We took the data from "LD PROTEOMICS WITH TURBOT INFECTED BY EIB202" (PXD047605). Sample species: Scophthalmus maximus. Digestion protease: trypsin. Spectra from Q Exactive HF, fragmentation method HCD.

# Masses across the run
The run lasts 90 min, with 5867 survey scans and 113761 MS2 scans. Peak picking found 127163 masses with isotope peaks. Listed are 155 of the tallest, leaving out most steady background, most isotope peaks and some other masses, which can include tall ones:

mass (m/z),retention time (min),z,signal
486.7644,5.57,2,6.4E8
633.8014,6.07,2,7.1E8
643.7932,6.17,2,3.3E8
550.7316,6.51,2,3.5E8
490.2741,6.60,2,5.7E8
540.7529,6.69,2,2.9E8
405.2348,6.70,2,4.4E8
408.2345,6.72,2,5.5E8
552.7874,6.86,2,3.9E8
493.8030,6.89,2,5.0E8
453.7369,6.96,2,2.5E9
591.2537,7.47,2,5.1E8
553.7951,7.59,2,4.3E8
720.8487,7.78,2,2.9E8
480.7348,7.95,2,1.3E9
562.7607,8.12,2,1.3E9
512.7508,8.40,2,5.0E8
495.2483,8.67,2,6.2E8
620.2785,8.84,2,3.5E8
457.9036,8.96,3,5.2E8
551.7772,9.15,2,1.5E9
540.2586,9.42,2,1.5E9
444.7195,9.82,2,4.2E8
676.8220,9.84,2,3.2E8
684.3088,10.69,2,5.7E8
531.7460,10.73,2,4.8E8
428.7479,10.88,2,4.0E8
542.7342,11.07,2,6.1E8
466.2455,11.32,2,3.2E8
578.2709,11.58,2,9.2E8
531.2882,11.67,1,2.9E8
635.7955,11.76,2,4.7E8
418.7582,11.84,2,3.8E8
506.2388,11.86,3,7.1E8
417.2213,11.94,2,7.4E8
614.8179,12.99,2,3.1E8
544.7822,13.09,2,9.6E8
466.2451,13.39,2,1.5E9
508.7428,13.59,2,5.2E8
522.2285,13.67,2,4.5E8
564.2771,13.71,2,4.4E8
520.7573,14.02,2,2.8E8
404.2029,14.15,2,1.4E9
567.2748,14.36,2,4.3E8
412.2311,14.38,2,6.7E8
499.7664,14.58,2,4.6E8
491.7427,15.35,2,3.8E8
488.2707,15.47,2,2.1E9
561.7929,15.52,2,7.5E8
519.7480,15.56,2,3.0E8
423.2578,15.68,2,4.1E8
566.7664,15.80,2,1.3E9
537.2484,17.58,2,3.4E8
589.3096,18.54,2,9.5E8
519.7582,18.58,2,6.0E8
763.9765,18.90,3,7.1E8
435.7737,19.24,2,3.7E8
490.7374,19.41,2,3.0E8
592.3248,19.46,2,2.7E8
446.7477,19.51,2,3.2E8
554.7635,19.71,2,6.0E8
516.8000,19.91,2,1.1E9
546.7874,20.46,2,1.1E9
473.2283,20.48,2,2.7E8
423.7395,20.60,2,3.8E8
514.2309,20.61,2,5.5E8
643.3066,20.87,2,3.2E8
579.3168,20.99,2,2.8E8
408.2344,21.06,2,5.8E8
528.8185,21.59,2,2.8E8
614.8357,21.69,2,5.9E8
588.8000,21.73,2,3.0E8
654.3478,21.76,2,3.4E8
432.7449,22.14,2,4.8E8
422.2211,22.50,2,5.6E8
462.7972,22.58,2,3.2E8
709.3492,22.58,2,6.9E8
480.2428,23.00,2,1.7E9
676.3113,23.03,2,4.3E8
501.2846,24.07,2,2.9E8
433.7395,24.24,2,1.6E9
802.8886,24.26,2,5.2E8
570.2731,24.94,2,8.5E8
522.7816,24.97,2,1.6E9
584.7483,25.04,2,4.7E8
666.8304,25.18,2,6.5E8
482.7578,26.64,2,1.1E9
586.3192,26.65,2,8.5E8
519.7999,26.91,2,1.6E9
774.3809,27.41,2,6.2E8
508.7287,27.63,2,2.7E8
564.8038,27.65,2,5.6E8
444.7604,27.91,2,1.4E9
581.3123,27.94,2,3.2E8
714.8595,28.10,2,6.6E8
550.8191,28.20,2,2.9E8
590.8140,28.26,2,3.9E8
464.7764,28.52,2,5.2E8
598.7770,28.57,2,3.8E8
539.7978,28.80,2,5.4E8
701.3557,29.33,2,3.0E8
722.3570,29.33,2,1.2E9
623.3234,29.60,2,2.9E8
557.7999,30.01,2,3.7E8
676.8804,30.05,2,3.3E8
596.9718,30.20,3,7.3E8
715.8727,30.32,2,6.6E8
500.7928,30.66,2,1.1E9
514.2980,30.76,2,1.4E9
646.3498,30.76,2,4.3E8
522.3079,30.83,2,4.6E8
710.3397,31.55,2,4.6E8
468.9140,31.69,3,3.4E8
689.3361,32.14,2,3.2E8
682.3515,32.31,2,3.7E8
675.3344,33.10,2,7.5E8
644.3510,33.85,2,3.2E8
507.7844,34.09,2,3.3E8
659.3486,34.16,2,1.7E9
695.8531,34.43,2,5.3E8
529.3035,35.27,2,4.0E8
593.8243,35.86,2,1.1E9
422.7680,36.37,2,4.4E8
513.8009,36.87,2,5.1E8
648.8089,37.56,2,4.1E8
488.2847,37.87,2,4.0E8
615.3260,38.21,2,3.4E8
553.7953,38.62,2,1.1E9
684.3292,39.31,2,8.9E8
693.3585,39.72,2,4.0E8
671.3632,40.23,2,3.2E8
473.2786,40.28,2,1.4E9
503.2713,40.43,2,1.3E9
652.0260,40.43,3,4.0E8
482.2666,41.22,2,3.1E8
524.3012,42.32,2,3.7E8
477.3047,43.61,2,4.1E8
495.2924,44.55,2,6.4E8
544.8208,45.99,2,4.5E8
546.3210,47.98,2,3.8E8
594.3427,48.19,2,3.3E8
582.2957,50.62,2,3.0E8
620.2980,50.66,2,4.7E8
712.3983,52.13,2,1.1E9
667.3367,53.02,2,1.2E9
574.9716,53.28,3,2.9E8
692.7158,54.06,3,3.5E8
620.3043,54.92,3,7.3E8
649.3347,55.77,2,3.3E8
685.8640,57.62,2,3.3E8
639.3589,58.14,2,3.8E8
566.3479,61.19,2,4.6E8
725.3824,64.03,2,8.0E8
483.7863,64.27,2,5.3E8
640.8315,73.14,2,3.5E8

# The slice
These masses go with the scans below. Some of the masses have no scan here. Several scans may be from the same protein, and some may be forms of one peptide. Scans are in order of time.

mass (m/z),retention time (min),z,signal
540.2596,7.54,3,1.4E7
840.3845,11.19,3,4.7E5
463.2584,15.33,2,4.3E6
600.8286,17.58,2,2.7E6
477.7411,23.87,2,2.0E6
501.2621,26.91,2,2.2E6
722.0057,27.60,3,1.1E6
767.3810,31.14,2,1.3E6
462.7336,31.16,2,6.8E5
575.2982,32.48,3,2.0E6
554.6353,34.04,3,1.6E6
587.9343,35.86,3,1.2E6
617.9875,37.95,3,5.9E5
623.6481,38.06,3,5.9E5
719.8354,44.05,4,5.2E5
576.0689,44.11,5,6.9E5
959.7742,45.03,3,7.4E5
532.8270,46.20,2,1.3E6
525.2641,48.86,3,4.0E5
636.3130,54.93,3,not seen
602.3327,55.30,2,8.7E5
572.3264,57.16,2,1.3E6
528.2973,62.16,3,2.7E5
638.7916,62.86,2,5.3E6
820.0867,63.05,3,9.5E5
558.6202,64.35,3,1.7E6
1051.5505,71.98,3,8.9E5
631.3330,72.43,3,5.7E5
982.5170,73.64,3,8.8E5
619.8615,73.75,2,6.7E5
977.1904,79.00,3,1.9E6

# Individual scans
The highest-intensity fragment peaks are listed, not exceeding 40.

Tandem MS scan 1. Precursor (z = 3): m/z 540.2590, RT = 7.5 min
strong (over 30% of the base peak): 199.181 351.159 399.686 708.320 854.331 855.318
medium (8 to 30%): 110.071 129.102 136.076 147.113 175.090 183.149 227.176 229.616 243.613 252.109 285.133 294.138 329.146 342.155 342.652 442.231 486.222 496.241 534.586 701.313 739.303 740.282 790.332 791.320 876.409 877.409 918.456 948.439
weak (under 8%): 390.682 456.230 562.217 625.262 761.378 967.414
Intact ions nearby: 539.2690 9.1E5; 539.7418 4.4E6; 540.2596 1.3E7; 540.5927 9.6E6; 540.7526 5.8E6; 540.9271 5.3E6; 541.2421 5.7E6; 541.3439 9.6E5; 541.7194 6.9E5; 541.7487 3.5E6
Peak identities: y1+ +K (147.113), y4+ +GYE (496.241), y6+ +PD (708.320), y8+ +PL (918.456), b2+ +HN (252.109), b4+ +PH (486.222), b4++ (243.613), b5++ +T (294.138), b6+ +N (701.313), b6++ (351.159), b7++ +P (399.686), b8++ +L (456.230), y1-H2O+ (129.102), b5-H2O++ (285.133), b6-H2O++ (342.155), b7-H2O++ (390.682), precursor-NH3+++ (534.586), int(PDGYE) (562.217), immonium H (110.071), immonium Y (136.076)
Likeliest peptide: HNPHTNPLPDGYEK
Conf.: 0.99
Lower-ranked matches: n/a
Protein: Cytochrome c oxidase subunit (F2P81_015295, A0A2U9CRS0)

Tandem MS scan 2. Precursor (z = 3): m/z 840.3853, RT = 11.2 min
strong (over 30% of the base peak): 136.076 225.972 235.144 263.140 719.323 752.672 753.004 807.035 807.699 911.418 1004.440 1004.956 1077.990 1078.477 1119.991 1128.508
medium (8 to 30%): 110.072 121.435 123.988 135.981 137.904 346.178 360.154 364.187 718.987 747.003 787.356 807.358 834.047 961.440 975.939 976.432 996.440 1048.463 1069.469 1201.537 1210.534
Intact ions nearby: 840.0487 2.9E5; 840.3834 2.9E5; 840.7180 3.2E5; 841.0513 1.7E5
Peak identities: y7+ (787.356), y9+ +SS (961.440), y10+ +S (1048.463), y18++ (911.418), y19++ +E (975.939), y20++ +G (1004.440), y21++ +F (1077.990), y21+++ (718.987), y22++ +T (1128.508), y22+++ (752.672), b2+ +VY (263.140), b3+ +T (364.187), y21-NH3++ (1069.469), y22-NH3++ (1119.991), y23-NH3++ (1201.537), b3-H2O+ (346.178), a2+ (235.144), precursor-H2O+++ (834.047), immonium H (110.072), immonium Y (136.076), y21+++ isotope (719.323), y22+++ isotope (753.004)
Likeliest peptide: VYTFGEGSHGQLGHSSSNNETGPR isolated at M+1
Conf.: 0.90
Lower-ranked matches: n/a
Protein: Putative E3 ubiquitin-protein ligase HERC6 (SMAX5B_013498, A0A2U9B599)

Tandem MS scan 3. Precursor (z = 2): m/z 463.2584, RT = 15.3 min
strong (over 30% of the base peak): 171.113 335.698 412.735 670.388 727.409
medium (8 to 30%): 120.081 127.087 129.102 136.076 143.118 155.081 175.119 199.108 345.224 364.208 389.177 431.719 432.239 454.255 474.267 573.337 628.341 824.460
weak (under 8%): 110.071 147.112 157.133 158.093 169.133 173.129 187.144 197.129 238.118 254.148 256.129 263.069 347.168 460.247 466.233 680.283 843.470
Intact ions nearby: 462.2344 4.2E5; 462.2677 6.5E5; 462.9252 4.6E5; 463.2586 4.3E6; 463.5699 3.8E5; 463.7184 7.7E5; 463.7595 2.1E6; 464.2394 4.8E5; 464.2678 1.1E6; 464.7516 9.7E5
Peak identities: y1+ +R (175.119), y3+ +GL (345.224), y4+ +E (474.267), y5+ +V (573.337), y6+ +P (670.388), y6++ (335.698), y7+ +G (727.409), y7++ (364.208), y8+ +P (824.460), y8++ (412.735), b2+ +TP (199.108), b3+ +G (256.129), y1-NH3+ (158.093), b3-H2O+ (238.118), a2+ (171.113), precursor-H2O++ (454.255), int(PG-CO) (127.087), int(PG) (155.081), int(PV-CO) (169.133), int(PV) (197.129), int(GPV) (254.148)
Likeliest peptide: TPGPVEGLR
Conf.: 0.99
Lower-ranked matches: n/a
Protein: Putative E3 ubiquitin-protein ligase HERC6 (SMAX5B_013498, A0A2U9B599)

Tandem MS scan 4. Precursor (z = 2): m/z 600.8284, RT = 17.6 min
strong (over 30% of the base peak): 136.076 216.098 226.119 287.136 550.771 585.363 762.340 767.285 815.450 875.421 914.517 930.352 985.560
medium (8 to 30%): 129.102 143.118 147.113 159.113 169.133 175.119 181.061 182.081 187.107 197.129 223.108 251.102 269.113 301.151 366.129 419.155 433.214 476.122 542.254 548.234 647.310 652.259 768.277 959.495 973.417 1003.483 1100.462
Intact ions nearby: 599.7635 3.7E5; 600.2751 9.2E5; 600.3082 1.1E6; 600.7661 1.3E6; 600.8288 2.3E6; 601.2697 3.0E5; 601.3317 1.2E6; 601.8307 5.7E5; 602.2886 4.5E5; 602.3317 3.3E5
Peak identities: y1+ +K (147.113), y5+ (585.363), y7+ +TE (815.450), y8+ +V (914.517), y9+ +A (985.560), b2+ +SQ (216.098), b3+ +A (287.136), y1-H2O+ (129.102)
Likeliest peptide: SQAVTEPVLEK
Conf.: 0.99
Lower-ranked matches: n/a
Protein: VWFA domain-containing protein (col6a1, A0A8D3APR1)

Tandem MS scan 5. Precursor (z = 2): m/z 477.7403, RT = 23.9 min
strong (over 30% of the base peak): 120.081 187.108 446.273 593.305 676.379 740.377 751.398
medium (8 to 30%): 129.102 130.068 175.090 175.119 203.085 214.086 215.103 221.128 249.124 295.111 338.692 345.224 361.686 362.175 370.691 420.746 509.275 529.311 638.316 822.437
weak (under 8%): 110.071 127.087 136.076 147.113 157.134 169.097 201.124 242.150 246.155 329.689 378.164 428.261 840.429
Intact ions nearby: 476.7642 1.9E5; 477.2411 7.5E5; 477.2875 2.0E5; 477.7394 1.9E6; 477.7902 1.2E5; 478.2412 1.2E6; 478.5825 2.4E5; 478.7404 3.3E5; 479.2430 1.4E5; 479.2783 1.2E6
Peak identities: y1+ +R (175.119), y2+ +A (246.155), y3+ +V (345.224), y4+ +T (446.273), y5+ +M(+15.99) (593.305), y6+ +F (740.377), y6++ (370.691), b2+ +DV (215.103), b3+ +F (362.175), y4-H2O+ (428.261), y5-CH4SO+ (529.311), y6-CH4SO+ (676.379), y6-CH4SO++ (338.692), y6-H2O++ (361.686), a2+ (187.108), int(TV) (201.124), int(FM(+15.99)) (295.111), immonium F (120.081)
Likeliest peptide: DVFM(+15.99)TVAR
Conf.: 0.99
Lower-ranked matches: n/a
Protein: Zgc:153993 (zgc:153993, A0A8D3DT74)
Another precursor seems to contribute: MALESAGFK [z=2] - y1+ (147.113), b2+ (203.085), y5+ (509.275), y6+ (638.316), y7+ (751.398), y8+ (822.437)

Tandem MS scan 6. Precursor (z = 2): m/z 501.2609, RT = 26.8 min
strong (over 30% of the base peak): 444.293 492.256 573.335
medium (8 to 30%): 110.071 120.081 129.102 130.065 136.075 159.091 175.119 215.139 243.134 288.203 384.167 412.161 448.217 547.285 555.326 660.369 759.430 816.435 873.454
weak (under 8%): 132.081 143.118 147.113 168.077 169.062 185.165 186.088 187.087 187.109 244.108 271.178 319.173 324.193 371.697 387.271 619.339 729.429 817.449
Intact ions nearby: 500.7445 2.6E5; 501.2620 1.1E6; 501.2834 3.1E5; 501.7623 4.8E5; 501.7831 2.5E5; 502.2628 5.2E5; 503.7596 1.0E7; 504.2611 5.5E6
Peak identities: y1+ +R (175.119), y2+ +I (288.203), y3+ +V (387.271), y4+ +G (444.293), y5+ +E (573.335), y7+ +GW (816.435), y8+ +G (873.454), b2+ +QG (186.088), y2-NH3+ (271.178), y5-H2O+ (555.326), y6-NH3++ (371.697), b2-H2O+ (168.077), b2-NH3+ (169.062), b4-NH3+ (412.161), precursor-H2O++ (492.256), int(GW) (244.108), immonium W (159.091)
Likeliest peptide: QGGWEGVIR
Conf.: 0.99
Lower-ranked matches: n/a
Protein: Zgc:153993 (zgc:153993, A0A8D3DT74)

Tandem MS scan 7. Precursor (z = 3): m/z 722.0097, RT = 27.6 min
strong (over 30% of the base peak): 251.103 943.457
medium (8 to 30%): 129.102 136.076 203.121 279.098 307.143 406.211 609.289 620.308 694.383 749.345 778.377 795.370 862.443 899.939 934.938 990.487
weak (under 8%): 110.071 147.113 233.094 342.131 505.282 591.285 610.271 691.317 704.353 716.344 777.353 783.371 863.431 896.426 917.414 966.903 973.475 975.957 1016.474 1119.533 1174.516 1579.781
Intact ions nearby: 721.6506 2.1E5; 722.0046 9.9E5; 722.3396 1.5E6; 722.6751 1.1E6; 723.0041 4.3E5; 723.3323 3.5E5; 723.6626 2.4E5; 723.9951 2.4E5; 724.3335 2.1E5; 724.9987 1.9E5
Peak identities: y1+ +K (147.113), y2+ +C(+57.02) (307.143), y3+ +V (406.211), y4+ +V (505.282), y5+ +D (620.308), y6+ +E (749.345), y7+ +L (862.443), y8+ +Q (990.487), y9+ +E (1119.533), y13++ (778.377), y15++ +SR (899.939), y16++ +S (943.457), b2+ +DY (279.098), b8+ (917.414), b10+ +QE (1174.516), y1-H2O+ (129.102), y8-NH3+ (973.475), y16-NH3++ (934.938), y17-NH3++ (1016.474), a2+ (251.103), immonium Y (136.076)
Likeliest peptide: DYSSRPPNQEQLEDVVC(+57.02)K
Conf.: 0.90
Lower-ranked matches: n/a
Protein: VWFA domain-containing protein (col6a1, A0A8D3APR1)

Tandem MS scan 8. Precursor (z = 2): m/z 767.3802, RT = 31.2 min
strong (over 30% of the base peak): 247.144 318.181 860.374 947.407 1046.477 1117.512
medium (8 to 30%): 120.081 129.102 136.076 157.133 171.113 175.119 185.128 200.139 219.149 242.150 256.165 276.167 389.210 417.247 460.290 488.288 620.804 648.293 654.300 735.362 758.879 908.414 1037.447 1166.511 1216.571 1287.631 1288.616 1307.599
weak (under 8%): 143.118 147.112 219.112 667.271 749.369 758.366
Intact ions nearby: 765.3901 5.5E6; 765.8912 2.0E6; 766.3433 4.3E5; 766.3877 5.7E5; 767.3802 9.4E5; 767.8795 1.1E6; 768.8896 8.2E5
Peak identities: y1+ +R (175.119), y2+ +T (276.167), y5+ +QED (648.293), y7+ +PD (860.374), y8+ +S (947.407), y9+ +V (1046.477), y10+ +A (1117.512), y11+ +V (1216.571), b2+ +VF (247.144), b3+ +A (318.181), b4+ +V (417.247), b5+ +A (488.288), a2+ (219.149), a5+ (460.290), int(AV-CO) (143.118), int(AV) (171.113), int(FA) (219.112), int(AVA) (242.150), immonium F (120.081)
Likeliest peptide: VFAVAVSPDQEDTR
Conf.: 0.99
Lower-ranked matches: n/a
Protein: VWFA domain-containing protein (col6a1, A0A8D3APR1)

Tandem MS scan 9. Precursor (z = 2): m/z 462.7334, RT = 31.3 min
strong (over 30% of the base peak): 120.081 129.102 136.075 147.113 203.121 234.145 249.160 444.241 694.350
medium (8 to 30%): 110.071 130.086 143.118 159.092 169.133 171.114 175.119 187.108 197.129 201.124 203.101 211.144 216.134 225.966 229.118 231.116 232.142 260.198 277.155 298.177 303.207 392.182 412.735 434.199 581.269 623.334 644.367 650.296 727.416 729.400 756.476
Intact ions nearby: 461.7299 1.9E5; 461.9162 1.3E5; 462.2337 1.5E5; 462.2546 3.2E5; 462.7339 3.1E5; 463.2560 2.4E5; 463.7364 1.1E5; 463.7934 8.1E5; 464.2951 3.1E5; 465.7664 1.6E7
Peak identities: y1+ +R (175.119), y2+ +G (232.142), y4+ +SD (434.199), y5+ +F (581.269), y6+ +L (694.350), b2+ +MV (231.116), a2+ (203.121), immonium F (120.081)
Likeliest peptide: MVLFSDGR
Conf.: 0.99
Lower-ranked matches: n/a
Protein: VWFA domain-containing protein (col6a1, A0A8D3APR1)

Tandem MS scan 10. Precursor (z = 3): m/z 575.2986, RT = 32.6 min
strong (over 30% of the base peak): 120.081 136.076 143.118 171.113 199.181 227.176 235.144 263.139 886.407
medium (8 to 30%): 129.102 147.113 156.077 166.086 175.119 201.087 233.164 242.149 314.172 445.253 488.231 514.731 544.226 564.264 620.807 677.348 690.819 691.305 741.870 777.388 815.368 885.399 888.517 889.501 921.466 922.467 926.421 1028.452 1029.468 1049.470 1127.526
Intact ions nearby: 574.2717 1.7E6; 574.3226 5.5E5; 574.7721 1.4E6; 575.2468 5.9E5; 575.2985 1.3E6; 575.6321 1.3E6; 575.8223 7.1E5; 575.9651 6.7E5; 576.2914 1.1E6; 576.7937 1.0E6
Peak identities: y1+ +K (147.113), y9+ (1028.452), y9++ (514.731), y10+ +V (1127.526), y10++ (564.264), y11++ +L (620.807), y12++ +L (677.348), y13++ +E (741.870), y14++ +A (777.388), b2+ +GL (171.113), b3+ +A (242.149), y1-H2O+ (129.102), a2+ (143.118), int(LAE) (314.172), immonium Y (136.076)
Likeliest peptide: GLAELLVGGSHYHENK
Conf.: 0.90
Lower-ranked matches: n/a
Protein: VWFA domain-containing protein (col6a1, A0A8D3APR1)

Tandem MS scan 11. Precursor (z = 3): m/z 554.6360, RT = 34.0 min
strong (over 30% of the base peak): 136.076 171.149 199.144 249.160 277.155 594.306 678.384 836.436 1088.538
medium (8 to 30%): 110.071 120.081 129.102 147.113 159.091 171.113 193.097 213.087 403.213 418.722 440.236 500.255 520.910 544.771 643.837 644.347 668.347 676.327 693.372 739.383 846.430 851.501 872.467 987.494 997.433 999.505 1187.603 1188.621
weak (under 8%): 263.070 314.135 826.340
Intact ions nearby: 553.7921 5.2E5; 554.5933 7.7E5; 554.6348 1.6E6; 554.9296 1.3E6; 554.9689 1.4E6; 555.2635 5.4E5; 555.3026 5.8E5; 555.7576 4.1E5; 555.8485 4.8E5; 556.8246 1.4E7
Peak identities: y1+ +K (147.113), y6+ (678.384), y8+ +GH (872.467), y9+ +D (987.494), y10+ +T (1088.538), y10++ (544.771), y11+ +V (1187.603), y11++ (594.306), y12++ +V (643.837), y13++ +V (693.372), b2+ +YI (277.155), y1-H2O+ (129.102), a2+ (249.160), int(VV-CO) (171.149), int(VV) (199.144), immonium H (110.071), immonium Y (136.076)
Likeliest peptide: YIVVVTDGHPITGYK
Conf.: 0.99
Lower-ranked matches: n/a
Protein: VWFA domain-containing protein (col6a1, A0A8D3APR1)
Another precursor seems to contribute: TPDYWYPADLHQR [z=3] - b3+ (314.135), y3+ (440.236), y5+ (668.347), y6+ (739.383), b6+ (826.340), y7+ (836.436), y8+ (999.505)

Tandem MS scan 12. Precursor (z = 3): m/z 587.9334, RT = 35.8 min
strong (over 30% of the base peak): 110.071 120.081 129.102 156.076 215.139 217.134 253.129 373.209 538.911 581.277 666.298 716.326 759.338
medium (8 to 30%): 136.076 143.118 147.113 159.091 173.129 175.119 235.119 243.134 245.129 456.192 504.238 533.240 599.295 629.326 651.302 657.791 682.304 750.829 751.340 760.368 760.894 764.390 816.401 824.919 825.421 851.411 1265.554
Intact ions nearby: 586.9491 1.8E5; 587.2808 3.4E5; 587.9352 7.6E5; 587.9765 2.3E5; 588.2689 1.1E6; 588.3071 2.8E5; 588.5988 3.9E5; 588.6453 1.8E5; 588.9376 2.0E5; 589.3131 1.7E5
Peak identities: y1+ +H (156.076), y2+ +P (253.129), y4+ +HN (504.238), y5+ +F (651.302), y6+ +L (764.390), y7+ +S (851.411), y12++ (666.298), y13++ +W (759.338), y14+++ +P (538.911), b2+ +FP (245.129), b8++ (456.192), y2-H2O+ (235.119), y12-NH3++ (657.791), y13-NH3++ (750.829), a2+ (217.134), immonium H (110.071), immonium F (120.081), immonium W (159.091)
Likeliest peptide: FPWGDGNHSLFHNPH
Conf.: 0.99
Lower-ranked matches: n/a
Protein: Cytochrome c oxidase subunit (F2P81_015295, A0A2U9CRS0)

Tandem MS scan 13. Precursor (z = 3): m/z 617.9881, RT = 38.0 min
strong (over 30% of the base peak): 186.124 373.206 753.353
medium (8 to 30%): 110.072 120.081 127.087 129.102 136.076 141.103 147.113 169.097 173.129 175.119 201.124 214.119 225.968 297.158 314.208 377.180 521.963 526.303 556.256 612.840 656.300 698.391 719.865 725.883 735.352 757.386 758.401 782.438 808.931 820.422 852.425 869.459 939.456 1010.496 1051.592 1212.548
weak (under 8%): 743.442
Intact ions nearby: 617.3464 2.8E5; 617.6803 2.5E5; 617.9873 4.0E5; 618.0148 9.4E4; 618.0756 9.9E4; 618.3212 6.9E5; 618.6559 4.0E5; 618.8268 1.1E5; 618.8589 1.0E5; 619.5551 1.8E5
Peak identities: y1+ +K (147.113), y6+ (656.300), y7+ +P (753.353), y7++ (377.180), y8+ +V (852.425), y9+ +S (939.456), y10+ +A (1010.496), y12+ +SD (1212.548), y14++ +LL (719.865), y17++ +VTV (869.459), b2+ +NV (214.119), y1-H2O+ (129.102), y7-H2O+ (735.352), b3-H2O+ (297.158), a2+ (186.124), int(VT-CO) (173.129), int(VT) (201.124), int(TVL) (314.208), immonium H (110.072)
Likeliest peptide: NVTVLLSDASVPGEGEHK
Conf.: 0.99
Lower-ranked matches: n/a
Protein: 5'-3' exoribonuclease (xrn2, A0A8D3EFP6)

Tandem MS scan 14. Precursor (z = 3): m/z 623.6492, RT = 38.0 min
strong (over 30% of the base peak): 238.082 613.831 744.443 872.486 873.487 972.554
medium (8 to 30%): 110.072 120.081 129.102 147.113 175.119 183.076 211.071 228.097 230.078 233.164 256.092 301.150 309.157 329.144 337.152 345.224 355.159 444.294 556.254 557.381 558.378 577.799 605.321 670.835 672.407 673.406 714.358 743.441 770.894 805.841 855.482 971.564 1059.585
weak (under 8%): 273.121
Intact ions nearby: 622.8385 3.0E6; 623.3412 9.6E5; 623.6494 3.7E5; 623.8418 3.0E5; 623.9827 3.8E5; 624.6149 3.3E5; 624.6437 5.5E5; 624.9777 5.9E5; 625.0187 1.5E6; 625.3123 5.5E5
Peak identities: y1+ +K (147.113), y7+ (672.407), y12++ (577.799), y13++ +W (670.835), y14++ +S (714.358), y15++ +L (770.894), b3+ +GGD (230.078), b4+ +V (329.144), y1-H2O+ (129.102), a4+ (301.150), immonium H (110.072)
Likeliest peptide: GGDVLSWGSNSHGQLGLGK
Conf.: 0.90
Lower-ranked matches: n/a
Protein: Putative E3 ubiquitin-protein ligase HERC6 (SMAX5B_013498, A0A2U9B599)

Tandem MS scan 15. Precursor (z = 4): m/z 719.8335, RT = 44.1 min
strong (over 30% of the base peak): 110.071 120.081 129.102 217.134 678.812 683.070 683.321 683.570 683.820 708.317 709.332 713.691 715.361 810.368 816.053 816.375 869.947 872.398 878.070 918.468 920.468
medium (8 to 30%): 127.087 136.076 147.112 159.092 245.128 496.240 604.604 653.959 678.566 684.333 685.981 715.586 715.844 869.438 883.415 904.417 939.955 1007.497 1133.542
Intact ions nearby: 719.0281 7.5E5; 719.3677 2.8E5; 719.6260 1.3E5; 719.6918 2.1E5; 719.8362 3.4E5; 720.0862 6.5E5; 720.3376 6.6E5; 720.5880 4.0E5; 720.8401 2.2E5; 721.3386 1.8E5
Compared with scan 1, the neutral mass is about 1257.55 Da heavier. Recurring here: that scan's y1+, y4+, y6+ and y8+. Shifted by that mass, divided by the ion's charge: scan 1's b4++ to 872.398 (b15++ here).
Peak identities: y1+ +K (147.112), y4+ +GYE (496.240), y6+ +PD (708.317), y8+ +PL (918.468), y10+ +TN (1133.542), y12++ +PH (684.333), y15++ +FHN (883.415), y16++ +L (939.955), y22+++ (816.053), y23+++ +W (878.070), y24++++ +P (683.070), b2+ +FP (245.128), b15++ (872.398), b18+++ +TNP (685.981), y1-H2O+ (129.102), a2+ (217.134), precursor-NH3++++ (715.586), immonium H (110.071), immonium F (120.081), immonium Y (136.076), immonium W (159.092), y24++++ isotope (683.321), y24++++ 2nd isotope (683.570), y24++++ 3rd isotope (683.820), precursor-NH3++++ isotope (715.844)
Likeliest peptide: FPWGDGNHSLFHNPHTNPLPDGYEK
Conf.: 0.90
Lower-ranked matches: n/a
Protein: Cytochrome c oxidase subunit (F2P81_015295, A0A2U9CRS0)

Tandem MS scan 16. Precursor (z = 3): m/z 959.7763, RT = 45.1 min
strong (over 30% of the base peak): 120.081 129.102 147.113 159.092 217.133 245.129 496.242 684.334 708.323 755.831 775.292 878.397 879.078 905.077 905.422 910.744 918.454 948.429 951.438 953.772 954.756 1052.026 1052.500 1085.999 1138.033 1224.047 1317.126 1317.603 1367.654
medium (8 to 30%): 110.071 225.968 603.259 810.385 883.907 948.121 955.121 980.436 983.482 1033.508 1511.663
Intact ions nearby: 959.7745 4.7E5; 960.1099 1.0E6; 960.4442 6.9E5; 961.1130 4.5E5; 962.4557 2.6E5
Compared with scan 15, this peptide measures about 1.00 Da heavier. Recurring here: that scan's b2+, y1+, y4+, y6+, y8+ and y12++. Shifted by that mass, divided by the ion's charge: scan 15's y15++ to 883.907, y23+++ to 878.397.
Peak identities: y1+ +K (147.113), y4+ +GYE (496.242), y6+ +PD (708.323), y8+ +PL (918.454), y12+ (1367.654), y12++ (684.334), y14++ +HN(+0.98) (810.385), y15++ +F (883.907), y18++ +HSL (1052.500), y20++ +GN (1138.033), y22++ +GD (1224.047), y23+++ +W (878.397), b2+ +FP (245.129), b5+ +WGD (603.259), b13++ (755.831), b17++ (980.436), y1-H2O+ (129.102), a2+ (217.133), precursor-H2O+++ (953.772), immonium H (110.071), immonium F (120.081), immonium W (159.092)
Likeliest peptide: FPWGDGNHSLFHN(+0.98)PHTNPLPDGYEK
Conf.: 0.85
Lower-ranked matches: n/a
Protein: Cytochrome c oxidase subunit (F2P81_015295, A0A2U9CRS0)

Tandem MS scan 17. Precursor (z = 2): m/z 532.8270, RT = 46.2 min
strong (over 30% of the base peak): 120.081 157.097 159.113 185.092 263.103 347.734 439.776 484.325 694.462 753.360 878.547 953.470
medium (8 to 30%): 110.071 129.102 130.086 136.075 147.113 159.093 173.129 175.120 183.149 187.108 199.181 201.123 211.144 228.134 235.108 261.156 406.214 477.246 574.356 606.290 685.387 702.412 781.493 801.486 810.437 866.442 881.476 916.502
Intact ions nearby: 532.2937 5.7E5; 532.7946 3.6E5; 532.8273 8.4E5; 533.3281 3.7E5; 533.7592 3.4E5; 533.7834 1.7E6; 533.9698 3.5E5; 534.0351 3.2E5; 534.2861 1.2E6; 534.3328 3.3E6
Peak identities: y1+ +R (175.120), y4+ +PVL (484.325), y6+ +PI (694.462), y6++ (347.734), y7+ +S (781.493), y8+ +P (878.547), y8++ (439.776), b2+ +SV (187.108), a2+ (159.113)
Likeliest peptide: SVPSPIPVLR
Conf.: 0.99
Lower-ranked matches: n/a
Protein: 5'-3' exoribonuclease (xrn2, A0A8D3EFP6)
Another precursor seems to contribute: ISLFEAMQK [z=2] - y1+ (147.113), b2+ (201.123), y3+ (406.214), y4+ (477.246), y5+ (606.290), y6+ (753.360), y7+ (866.442)

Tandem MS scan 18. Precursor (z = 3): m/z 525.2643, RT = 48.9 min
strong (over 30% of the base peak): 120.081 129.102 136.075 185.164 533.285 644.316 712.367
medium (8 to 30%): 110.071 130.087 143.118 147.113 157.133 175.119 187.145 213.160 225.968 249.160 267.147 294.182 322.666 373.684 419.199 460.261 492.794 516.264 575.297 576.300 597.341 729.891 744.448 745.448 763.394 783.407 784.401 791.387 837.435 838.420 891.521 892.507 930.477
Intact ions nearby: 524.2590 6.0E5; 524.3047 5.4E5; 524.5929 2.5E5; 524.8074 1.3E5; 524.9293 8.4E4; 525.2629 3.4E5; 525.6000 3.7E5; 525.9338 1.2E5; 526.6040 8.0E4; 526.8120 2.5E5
Peak identities: y1+ +K (147.113), y2+ +F (294.182), y5+ +GFV (597.341), y6+ +D (712.367), y7+ +A (783.407), y8+ +F (930.477), b3+ +FRD (419.199), b4+ +P (516.264), b5+ +Q (644.316), b5++ (322.666), b6+ +F (791.387), y1-H2O+ (129.102), y1-NH3+ (130.087), a6+ (763.394), immonium F (120.081)
Likeliest peptide: FRDPQFADGFVFK
Conf.: 0.99
Lower-ranked matches: n/a
Protein: 5'-3' exoribonuclease (xrn2, A0A8D3EFP6)

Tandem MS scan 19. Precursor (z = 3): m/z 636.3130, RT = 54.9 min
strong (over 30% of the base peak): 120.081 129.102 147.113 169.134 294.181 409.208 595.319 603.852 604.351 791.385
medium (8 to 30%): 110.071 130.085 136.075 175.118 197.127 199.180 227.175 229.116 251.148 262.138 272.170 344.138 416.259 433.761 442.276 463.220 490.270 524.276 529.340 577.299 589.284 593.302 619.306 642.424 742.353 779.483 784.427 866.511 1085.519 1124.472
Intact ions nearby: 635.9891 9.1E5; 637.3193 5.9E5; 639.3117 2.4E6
Peak identities: none
Likeliest peptide: unknown

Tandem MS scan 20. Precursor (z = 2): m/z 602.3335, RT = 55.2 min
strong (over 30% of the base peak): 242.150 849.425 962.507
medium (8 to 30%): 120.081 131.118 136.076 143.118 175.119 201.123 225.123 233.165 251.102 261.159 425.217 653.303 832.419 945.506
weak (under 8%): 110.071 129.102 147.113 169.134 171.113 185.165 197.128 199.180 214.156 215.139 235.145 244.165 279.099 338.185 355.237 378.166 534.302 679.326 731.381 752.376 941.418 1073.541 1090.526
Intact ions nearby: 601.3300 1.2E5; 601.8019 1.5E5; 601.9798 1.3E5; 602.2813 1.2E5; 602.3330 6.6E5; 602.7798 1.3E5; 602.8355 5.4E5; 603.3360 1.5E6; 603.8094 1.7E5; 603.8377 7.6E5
Peak identities: y1+ +R (175.119), y2+ +Y (338.185), y4+ +WE (653.303), y5+ +V (752.376), y6+ +P (849.425), y6++ (425.217), y7+ +L (962.507), b2+ +LQ (242.150), b3+ +L (355.237), y8-NH3+ (1073.541), b2-NH3+ (225.123), a2+ (214.156), int(PV-CO) (169.134), int(PV) (197.128), immonium Y (136.076)
Likeliest peptide: LQLPVWEYR
Conf.: 0.90
Lower-ranked matches: n/a
Protein: ATP-dependent RNA helicase DHX15 (dhx15, A0A2U9B1T3)

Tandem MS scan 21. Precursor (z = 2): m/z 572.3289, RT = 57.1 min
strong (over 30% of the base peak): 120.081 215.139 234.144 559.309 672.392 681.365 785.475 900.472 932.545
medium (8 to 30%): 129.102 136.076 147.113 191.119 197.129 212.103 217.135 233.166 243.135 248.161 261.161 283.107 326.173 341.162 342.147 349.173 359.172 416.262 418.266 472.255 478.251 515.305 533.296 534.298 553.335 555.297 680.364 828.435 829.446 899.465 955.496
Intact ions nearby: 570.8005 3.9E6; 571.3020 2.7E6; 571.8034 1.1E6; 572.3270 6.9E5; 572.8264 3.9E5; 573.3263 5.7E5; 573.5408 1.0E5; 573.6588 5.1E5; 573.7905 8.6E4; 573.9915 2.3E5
Peak identities: y1+ +K (147.113), y2+ +S (234.144), y3+ +D (349.173), y5+ +PL (559.309), y6+ +L (672.392), y7+ +L (785.475), y8+ +F (932.545), y9++ +P (515.305), b2+ +NP (212.103), b3+ +F (359.172), b4+ +L (472.255), y1-H2O+ (129.102), b3-H2O+ (341.162), b3-NH3+ (342.147), int(FL-CO) (233.166), int(FL) (261.161), int(PLD) (326.173), immonium F (120.081)
Likeliest peptide: NPFLLPLDSK
Conf.: 0.90
Lower-ranked matches: n/a
Protein: Putative E3 ubiquitin-protein ligase HERC6 (SMAX5B_013498, A0A2U9B599)

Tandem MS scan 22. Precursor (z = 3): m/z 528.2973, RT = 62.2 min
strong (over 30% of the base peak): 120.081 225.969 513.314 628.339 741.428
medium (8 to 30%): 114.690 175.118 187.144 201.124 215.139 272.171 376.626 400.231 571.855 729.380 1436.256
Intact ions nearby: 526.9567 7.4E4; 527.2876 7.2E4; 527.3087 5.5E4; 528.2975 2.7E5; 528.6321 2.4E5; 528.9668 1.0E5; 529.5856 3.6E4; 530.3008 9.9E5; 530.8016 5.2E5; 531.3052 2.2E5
Peak identities: y1+ +R (175.118), y2+ +P (272.171), y3+ +Q (400.231), y4+ +I (513.314), y5+ +D (628.339), y6+ +L (741.428), b2+ +LT (215.139), b7+ (729.380), a2+ (187.144), int(SL) (201.124)
Likeliest peptide: LTSLAENILDIQPR
Conf.: 0.99
Lower-ranked matches: n/a
Protein: Tumor necrosis factor receptor type 1-associated DEATH domain protein (tradd, A0A8D3CLZ9)

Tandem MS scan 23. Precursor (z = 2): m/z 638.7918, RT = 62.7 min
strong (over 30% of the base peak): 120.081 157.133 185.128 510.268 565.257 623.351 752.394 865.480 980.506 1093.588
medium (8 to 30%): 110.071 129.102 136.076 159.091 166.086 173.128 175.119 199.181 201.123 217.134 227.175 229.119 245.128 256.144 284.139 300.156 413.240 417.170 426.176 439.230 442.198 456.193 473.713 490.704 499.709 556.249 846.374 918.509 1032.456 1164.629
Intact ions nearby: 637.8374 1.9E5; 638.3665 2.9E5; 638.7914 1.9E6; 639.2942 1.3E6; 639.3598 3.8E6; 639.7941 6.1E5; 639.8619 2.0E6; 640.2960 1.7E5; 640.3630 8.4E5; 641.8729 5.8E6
Compared with scan 12, the neutral mass is about 485.21 Da lighter. Shared peaks include scan 12's b2+ and b8++. Shifted by that mass: that scan's y5+ to 166.086 (y1+ here).
Peak identities: y1+ +F (166.086), y8+ (846.374), y9+ +W (1032.456), y10++ +P (565.257), b2+ +FP (245.128), b8++ (456.193), b9++ +S (499.709), b10++ +L (556.249), b9-H2O++ (490.704), a2+ (217.134), immonium H (110.071), immonium F (120.081), immonium W (159.091)
Likeliest peptide: FPWGDGNHSLF
Conf.: 0.99
Lower-ranked matches: n/a
Protein: Cytochrome c oxidase subunit (F2P81_015295, A0A2U9CRS0)

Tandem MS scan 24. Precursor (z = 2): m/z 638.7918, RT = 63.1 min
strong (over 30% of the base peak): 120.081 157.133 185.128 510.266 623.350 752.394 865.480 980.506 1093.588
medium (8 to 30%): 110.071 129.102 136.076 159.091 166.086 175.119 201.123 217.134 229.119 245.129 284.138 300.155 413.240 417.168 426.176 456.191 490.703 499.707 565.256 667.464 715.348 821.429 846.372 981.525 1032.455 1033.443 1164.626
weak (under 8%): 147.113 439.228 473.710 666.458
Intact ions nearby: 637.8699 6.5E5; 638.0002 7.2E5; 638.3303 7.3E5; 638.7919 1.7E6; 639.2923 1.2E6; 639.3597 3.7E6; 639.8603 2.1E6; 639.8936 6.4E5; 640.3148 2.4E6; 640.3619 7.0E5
The same precursor as scan 23 and at about the same time. Shared peaks include that scan's b2+, b8++, b9++, y1+, y8+, y9+ and y10++.
Peak identities: y1+ +F (166.086), y8+ (846.372), y9+ +W (1032.455), y10++ +P (565.256), b2+ +FP (245.129), b8++ (456.191), b9++ +S (499.707), b9-H2O++ (490.703), a2+ (217.134), immonium H (110.071), immonium F (120.081), immonium W (159.091)
Likeliest peptide: FPWGDGNHSLF
Conf.: 0.99
Lower-ranked matches: n/a
Protein: Cytochrome c oxidase subunit (F2P81_015295, A0A2U9CRS0)

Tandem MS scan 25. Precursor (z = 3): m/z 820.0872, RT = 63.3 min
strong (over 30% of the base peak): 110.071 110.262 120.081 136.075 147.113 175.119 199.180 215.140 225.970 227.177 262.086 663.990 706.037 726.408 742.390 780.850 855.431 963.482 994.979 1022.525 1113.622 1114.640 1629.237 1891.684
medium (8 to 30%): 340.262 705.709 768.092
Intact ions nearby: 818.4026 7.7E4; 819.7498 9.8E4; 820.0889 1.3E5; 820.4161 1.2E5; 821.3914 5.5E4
Peak identities: none
Likeliest peptide: none found

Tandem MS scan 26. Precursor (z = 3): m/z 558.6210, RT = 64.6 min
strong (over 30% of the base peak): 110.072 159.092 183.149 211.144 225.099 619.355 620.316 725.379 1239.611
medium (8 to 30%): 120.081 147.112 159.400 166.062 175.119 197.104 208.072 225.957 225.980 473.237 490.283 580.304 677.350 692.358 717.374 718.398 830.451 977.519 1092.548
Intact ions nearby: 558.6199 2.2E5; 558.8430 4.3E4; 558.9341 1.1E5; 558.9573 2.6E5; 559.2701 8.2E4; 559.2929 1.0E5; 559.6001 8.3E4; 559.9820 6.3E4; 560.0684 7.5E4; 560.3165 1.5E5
Peak identities: y1+ +R (175.119), y4+ +ELY (580.304), y5+ +H (717.374), y6+ +I (830.451), y7+ +F (977.519), y8+ +D (1092.548), y9+ +F (1239.611), y9++ (620.316), y11++ +PL (725.379), b2+ +SH (225.099), a2+ (197.104), int(PL-CO) (183.149), int(PL) (211.144), int(PLFD) (473.237), immonium H (110.072), immonium F (120.081)
Likeliest peptide: SHPLFDFIHELYR
Conf.: 0.99
Lower-ranked matches: n/a
Protein: 5'-3' exoribonuclease (xrn2, A0A8D3EFP6)

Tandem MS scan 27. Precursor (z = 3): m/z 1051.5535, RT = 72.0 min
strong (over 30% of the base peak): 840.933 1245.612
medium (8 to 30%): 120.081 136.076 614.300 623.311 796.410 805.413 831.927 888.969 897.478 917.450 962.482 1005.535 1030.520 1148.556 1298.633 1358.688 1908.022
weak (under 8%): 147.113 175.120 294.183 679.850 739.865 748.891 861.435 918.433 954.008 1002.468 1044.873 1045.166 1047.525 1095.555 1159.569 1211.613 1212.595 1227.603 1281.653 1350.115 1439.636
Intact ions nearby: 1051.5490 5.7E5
Peak identities: y1+ +K (147.113), y9+ (861.435), y10+ +T (962.482), y11+ +W (1148.556), y12+ +P (1245.612), y12++ (623.311), y13+ +L (1358.688), y13++ (679.850), b12+ (1211.613), b13+ +S (1298.633), b16++ +PTL (805.413), b17++ +A (840.933), b18++ +L (897.478), b19++ +L (954.008), y12-H2O+ (1227.603), y12-H2O++ (614.300), b15-H2O++ (739.865), b16-H2O++ (796.410), b17-H2O++ (831.927), b18-NH3++ (888.969)
Likeliest peptide: GQIGTGRPEDSLSPTLALLPWTADSATATPK isolated at M+1
Conf.: 0.90
Lower-ranked matches: n/a
Protein: Putative E3 ubiquitin-protein ligase HERC6 (SMAX5B_013498, A0A2U9B599)

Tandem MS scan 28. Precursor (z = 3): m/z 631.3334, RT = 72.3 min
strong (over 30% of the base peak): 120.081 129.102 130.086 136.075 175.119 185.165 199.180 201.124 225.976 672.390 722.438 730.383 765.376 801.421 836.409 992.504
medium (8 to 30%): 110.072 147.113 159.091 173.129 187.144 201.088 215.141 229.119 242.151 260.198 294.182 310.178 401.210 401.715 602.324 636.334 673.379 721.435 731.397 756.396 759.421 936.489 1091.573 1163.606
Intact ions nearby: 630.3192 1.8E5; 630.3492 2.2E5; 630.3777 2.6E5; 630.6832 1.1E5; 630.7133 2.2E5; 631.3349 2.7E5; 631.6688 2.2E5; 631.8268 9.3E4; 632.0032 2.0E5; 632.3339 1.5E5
Peak identities: y1+ +K (147.113), y2+ +F (294.182), y5+ +DNI (636.334), y6+ +E (765.376), y7+ +A (836.409), y9+ +GV (992.504), y10+ +V (1091.573), b2+ +VE (229.119), b5+ +LIM(+15.99) (602.324), b6+ +Q (730.383), b7+ +A (801.421), y1-H2O+ (129.102), y1-NH3+ (130.086), a2+ (201.124), int(AE) (201.088), immonium F (120.081)
Likeliest peptide: VELIM(+15.99)QAVGVAEDNIFK
Conf.: 0.99
Lower-ranked matches: n/a
Protein: 5'-3' exoribonuclease (xrn2, A0A8D3EFP6)

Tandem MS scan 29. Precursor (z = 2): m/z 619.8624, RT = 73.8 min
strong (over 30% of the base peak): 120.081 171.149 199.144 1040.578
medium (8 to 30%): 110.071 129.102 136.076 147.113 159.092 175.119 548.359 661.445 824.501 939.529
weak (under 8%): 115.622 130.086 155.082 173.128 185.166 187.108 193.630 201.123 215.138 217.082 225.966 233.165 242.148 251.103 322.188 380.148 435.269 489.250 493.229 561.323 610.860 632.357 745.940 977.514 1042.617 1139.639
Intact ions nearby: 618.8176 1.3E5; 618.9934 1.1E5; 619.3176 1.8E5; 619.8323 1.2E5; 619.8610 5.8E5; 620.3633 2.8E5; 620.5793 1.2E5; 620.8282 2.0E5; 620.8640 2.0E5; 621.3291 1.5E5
Peak identities: y1+ +R (175.119), y2+ +F (322.188), y3+ +L (435.269), y4+ +L (548.359), y5+ +L (661.445), y6+ +Y (824.501), y7+ +D (939.529), y8+ +T (1040.578), y9+ +V (1139.639), b2+ +VV (199.144), y9-H2O++ (561.323), a2+ (171.149), precursor-H2O++ (610.860), int(VT-CO) (173.128), int(VT) (201.123), int(TD) (217.082), int(TDY) (380.148), int(TDYL) (493.229), immonium F (120.081), immonium Y (136.076)
Likeliest peptide: VVTDYLLLFR
Conf.: 0.99
Lower-ranked matches: n/a
Protein: Tyrosine-protein kinase receptor (insra, A0A8D3AY03)

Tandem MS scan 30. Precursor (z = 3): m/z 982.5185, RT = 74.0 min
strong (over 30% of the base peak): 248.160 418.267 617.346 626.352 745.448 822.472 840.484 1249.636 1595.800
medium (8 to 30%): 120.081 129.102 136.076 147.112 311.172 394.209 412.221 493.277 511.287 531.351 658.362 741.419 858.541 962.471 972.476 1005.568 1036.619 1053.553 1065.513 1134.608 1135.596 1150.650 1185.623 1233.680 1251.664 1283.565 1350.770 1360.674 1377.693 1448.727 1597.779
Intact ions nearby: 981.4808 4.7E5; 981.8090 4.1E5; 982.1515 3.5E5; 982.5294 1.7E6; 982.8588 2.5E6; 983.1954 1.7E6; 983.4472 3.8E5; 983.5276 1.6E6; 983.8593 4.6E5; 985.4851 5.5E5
Peak identities: y1+ +K (147.112), y2+ +T (248.160), y4+ +GI (418.267), y5+ +I (531.351), y7+ +DV (745.448), y9+ +M(+15.99)I (1005.568), y10+ +E (1134.608), y11+ +D (1249.636), y12+ +Q (1377.693), y13+ +A (1448.727), y14+ +F (1595.800), y19++ (1053.553), b6+ (741.419), b7+ +V (840.484), b10+ +PVN (1150.650), b11++ +T (626.352), b12+ +V (1350.770), y1-H2O+ (129.102), y12-NH3+ (1360.674), b7-H2O+ (822.472), b11-H2O+ (1233.680), b11-H2O++ (617.346), int(PVN) (311.172), int(PVNT) (412.221), int(PVNTV) (511.287), int(PVNTVF) (658.362), immonium F (120.081)
Likeliest peptide: EKLEQLVPVNTVFAQDEM(+15.99)IDVIGITK
Conf.: 0.75
Lower-ranked matches: n/a

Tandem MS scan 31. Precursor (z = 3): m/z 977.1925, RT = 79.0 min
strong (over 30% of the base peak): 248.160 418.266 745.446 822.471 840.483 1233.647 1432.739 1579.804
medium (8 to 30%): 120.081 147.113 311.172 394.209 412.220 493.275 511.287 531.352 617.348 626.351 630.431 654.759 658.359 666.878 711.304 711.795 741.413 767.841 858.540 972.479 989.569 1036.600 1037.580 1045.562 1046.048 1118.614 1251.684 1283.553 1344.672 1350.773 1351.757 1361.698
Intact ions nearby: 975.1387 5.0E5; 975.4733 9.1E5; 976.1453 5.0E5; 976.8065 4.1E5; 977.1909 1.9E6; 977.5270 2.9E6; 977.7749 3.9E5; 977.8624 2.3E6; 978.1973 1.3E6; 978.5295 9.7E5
Peak identities: y1+ +K (147.113), y2+ +T (248.160), y4+ +GI (418.266), y5+ +I (531.352), y7+ +DV (745.446), y8+ +I (858.540), y9+ +M (989.569), y10+ +E (1118.614), y11+ +D (1233.647), y12+ +Q (1361.698), y13+ +A (1432.739), y14+ +F (1579.804), b6+ (741.413), b7+ +V (840.483), b9+ +PV (1036.600), b11+ +NT (1251.684), b11++ (626.351), b12+ +V (1350.773), y12-NH3+ (1344.672), b7-H2O+ (822.471), b11-H2O++ (617.348), b12-H2O++ (666.878), int(PVN) (311.172), int(PVNT) (412.220), int(PVNTV) (511.287), int(PVNTVF) (658.359), immonium F (120.081)
Likeliest peptide: EKLEQLVPVNTVFAQDEMIDVIGITK
Conf.: 0.75
Lower-ranked matches: n/a

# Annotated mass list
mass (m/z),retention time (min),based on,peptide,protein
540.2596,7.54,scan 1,HNPHTNPLPDGYEK,Cytochrome c oxidase subunit (A0A2U9CRS0)
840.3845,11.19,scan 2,VYTFGEGSHGQLGHSSSNNETGPR isolated at M+1,Putative E3 ubiquitin-protein ligase HERC6 (A0A2U9B599)
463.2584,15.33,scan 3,TPGPVEGLR,Putative E3 ubiquitin-protein ligase HERC6 (A0A2U9B599)
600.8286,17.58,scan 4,SQAVTEPVLEK,col6a1
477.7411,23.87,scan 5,DVFM(+15.99)TVAR,Zgc:153993 (A0A8D3DT74)
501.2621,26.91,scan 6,QGGWEGVIR,Zgc:153993 (A0A8D3DT74)
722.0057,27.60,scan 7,DYSSRPPNQEQLEDVVC(+57.02)K,col6a1
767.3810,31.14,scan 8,VFAVAVSPDQEDTR,col6a1
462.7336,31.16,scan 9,MVLFSDGR,col6a1
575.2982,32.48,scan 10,GLAELLVGGSHYHENK,col6a1
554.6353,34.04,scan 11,YIVVVTDGHPITGYK,col6a1
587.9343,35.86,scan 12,FPWGDGNHSLFHNPH,Cytochrome c oxidase subunit (A0A2U9CRS0)
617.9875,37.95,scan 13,NVTVLLSDASVPGEGEHK,xrn2
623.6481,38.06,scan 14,GGDVLSWGSNSHGQLGLGK,Putative E3 ubiquitin-protein ligase HERC6 (A0A2U9B599)
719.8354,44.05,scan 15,FPWGDGNHSLFHNPHTNPLPDGYEK,Cytochrome c oxidase subunit (A0A2U9CRS0)
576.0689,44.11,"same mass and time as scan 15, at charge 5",FPWGDGNHSLFHNPHTNPLPDGYEK,Cytochrome c oxidase subunit (A0A2U9CRS0)
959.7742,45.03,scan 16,FPWGDGNHSLFHN(+0.98)PHTNPLPDGYEK,Cytochrome c oxidase subunit (A0A2U9CRS0)
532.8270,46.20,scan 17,SVPSPIPVLR,xrn2
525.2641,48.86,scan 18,FRDPQFADGFVFK,xrn2
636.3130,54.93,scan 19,unlabelled,-
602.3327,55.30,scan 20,LQLPVWEYR,dhx15
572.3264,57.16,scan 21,NPFLLPLDSK,Putative E3 ubiquitin-protein ligase HERC6 (A0A2U9B599)
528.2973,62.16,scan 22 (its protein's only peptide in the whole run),LTSLAENILDIQPR,tradd (rests on one peptide)
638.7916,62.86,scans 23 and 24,FPWGDGNHSLF,Cytochrome c oxidase subunit (A0A2U9CRS0)
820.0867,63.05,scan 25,unlabelled,-
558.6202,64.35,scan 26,SHPLFDFIHELYR,xrn2
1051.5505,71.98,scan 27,GQIGTGRPEDSLSPTLALLPWTADSATATPK isolated at M+1,Putative E3 ubiquitin-protein ligase HERC6 (A0A2U9B599)
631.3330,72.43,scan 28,VELIM(+15.99)QAVGVAEDNIFK,xrn2
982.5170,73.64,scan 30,EKLEQLVPVNTVFAQDEM(+15.99)IDVIGITK (uncertain),-
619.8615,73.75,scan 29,VVTDYLLLFR,insra
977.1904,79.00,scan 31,EKLEQLVPVNTVFAQDEMIDVIGITK (uncertain),-

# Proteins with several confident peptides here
- Scans 1, 12, 15, 16, 23 and 24: 4 peptides of Cytochrome c oxidase subunit (F2P81_015295, A0A2U9CRS0). These scans cover residues 72-96 of its 99 residues.
- Scans 2, 3, 14, 21 and 27: 5 peptides of Putative E3 ubiquitin-protein ligase HERC6 (SMAX5B_013498, A0A2U9B599). These scans cover residues 72-80, 152-170, 262-285, 322-352 and 617-626 of its 1019 residues.
- Scans 4, 7, 8, 9, 10 and 11: 6 peptides of VWFA domain-containing protein (col6a1, A0A8D3APR1). These scans cover residues 132-162, 182-195, 750-767 and 923-941 of its 1011 residues.
- Scans 5 and 6: 2 peptides of Zgc:153993 (zgc:153993, A0A8D3DT74). These scans cover residues 154-161 and 218-226 of its 253 residues.
- Scans 13, 17, 18, 26 and 28: 5 peptides of 5'-3' exoribonuclease (xrn2, A0A8D3EFP6). These scans cover residues 190-207, 389-405, 697-709, 742-751 and 763-775 of its 975 residues.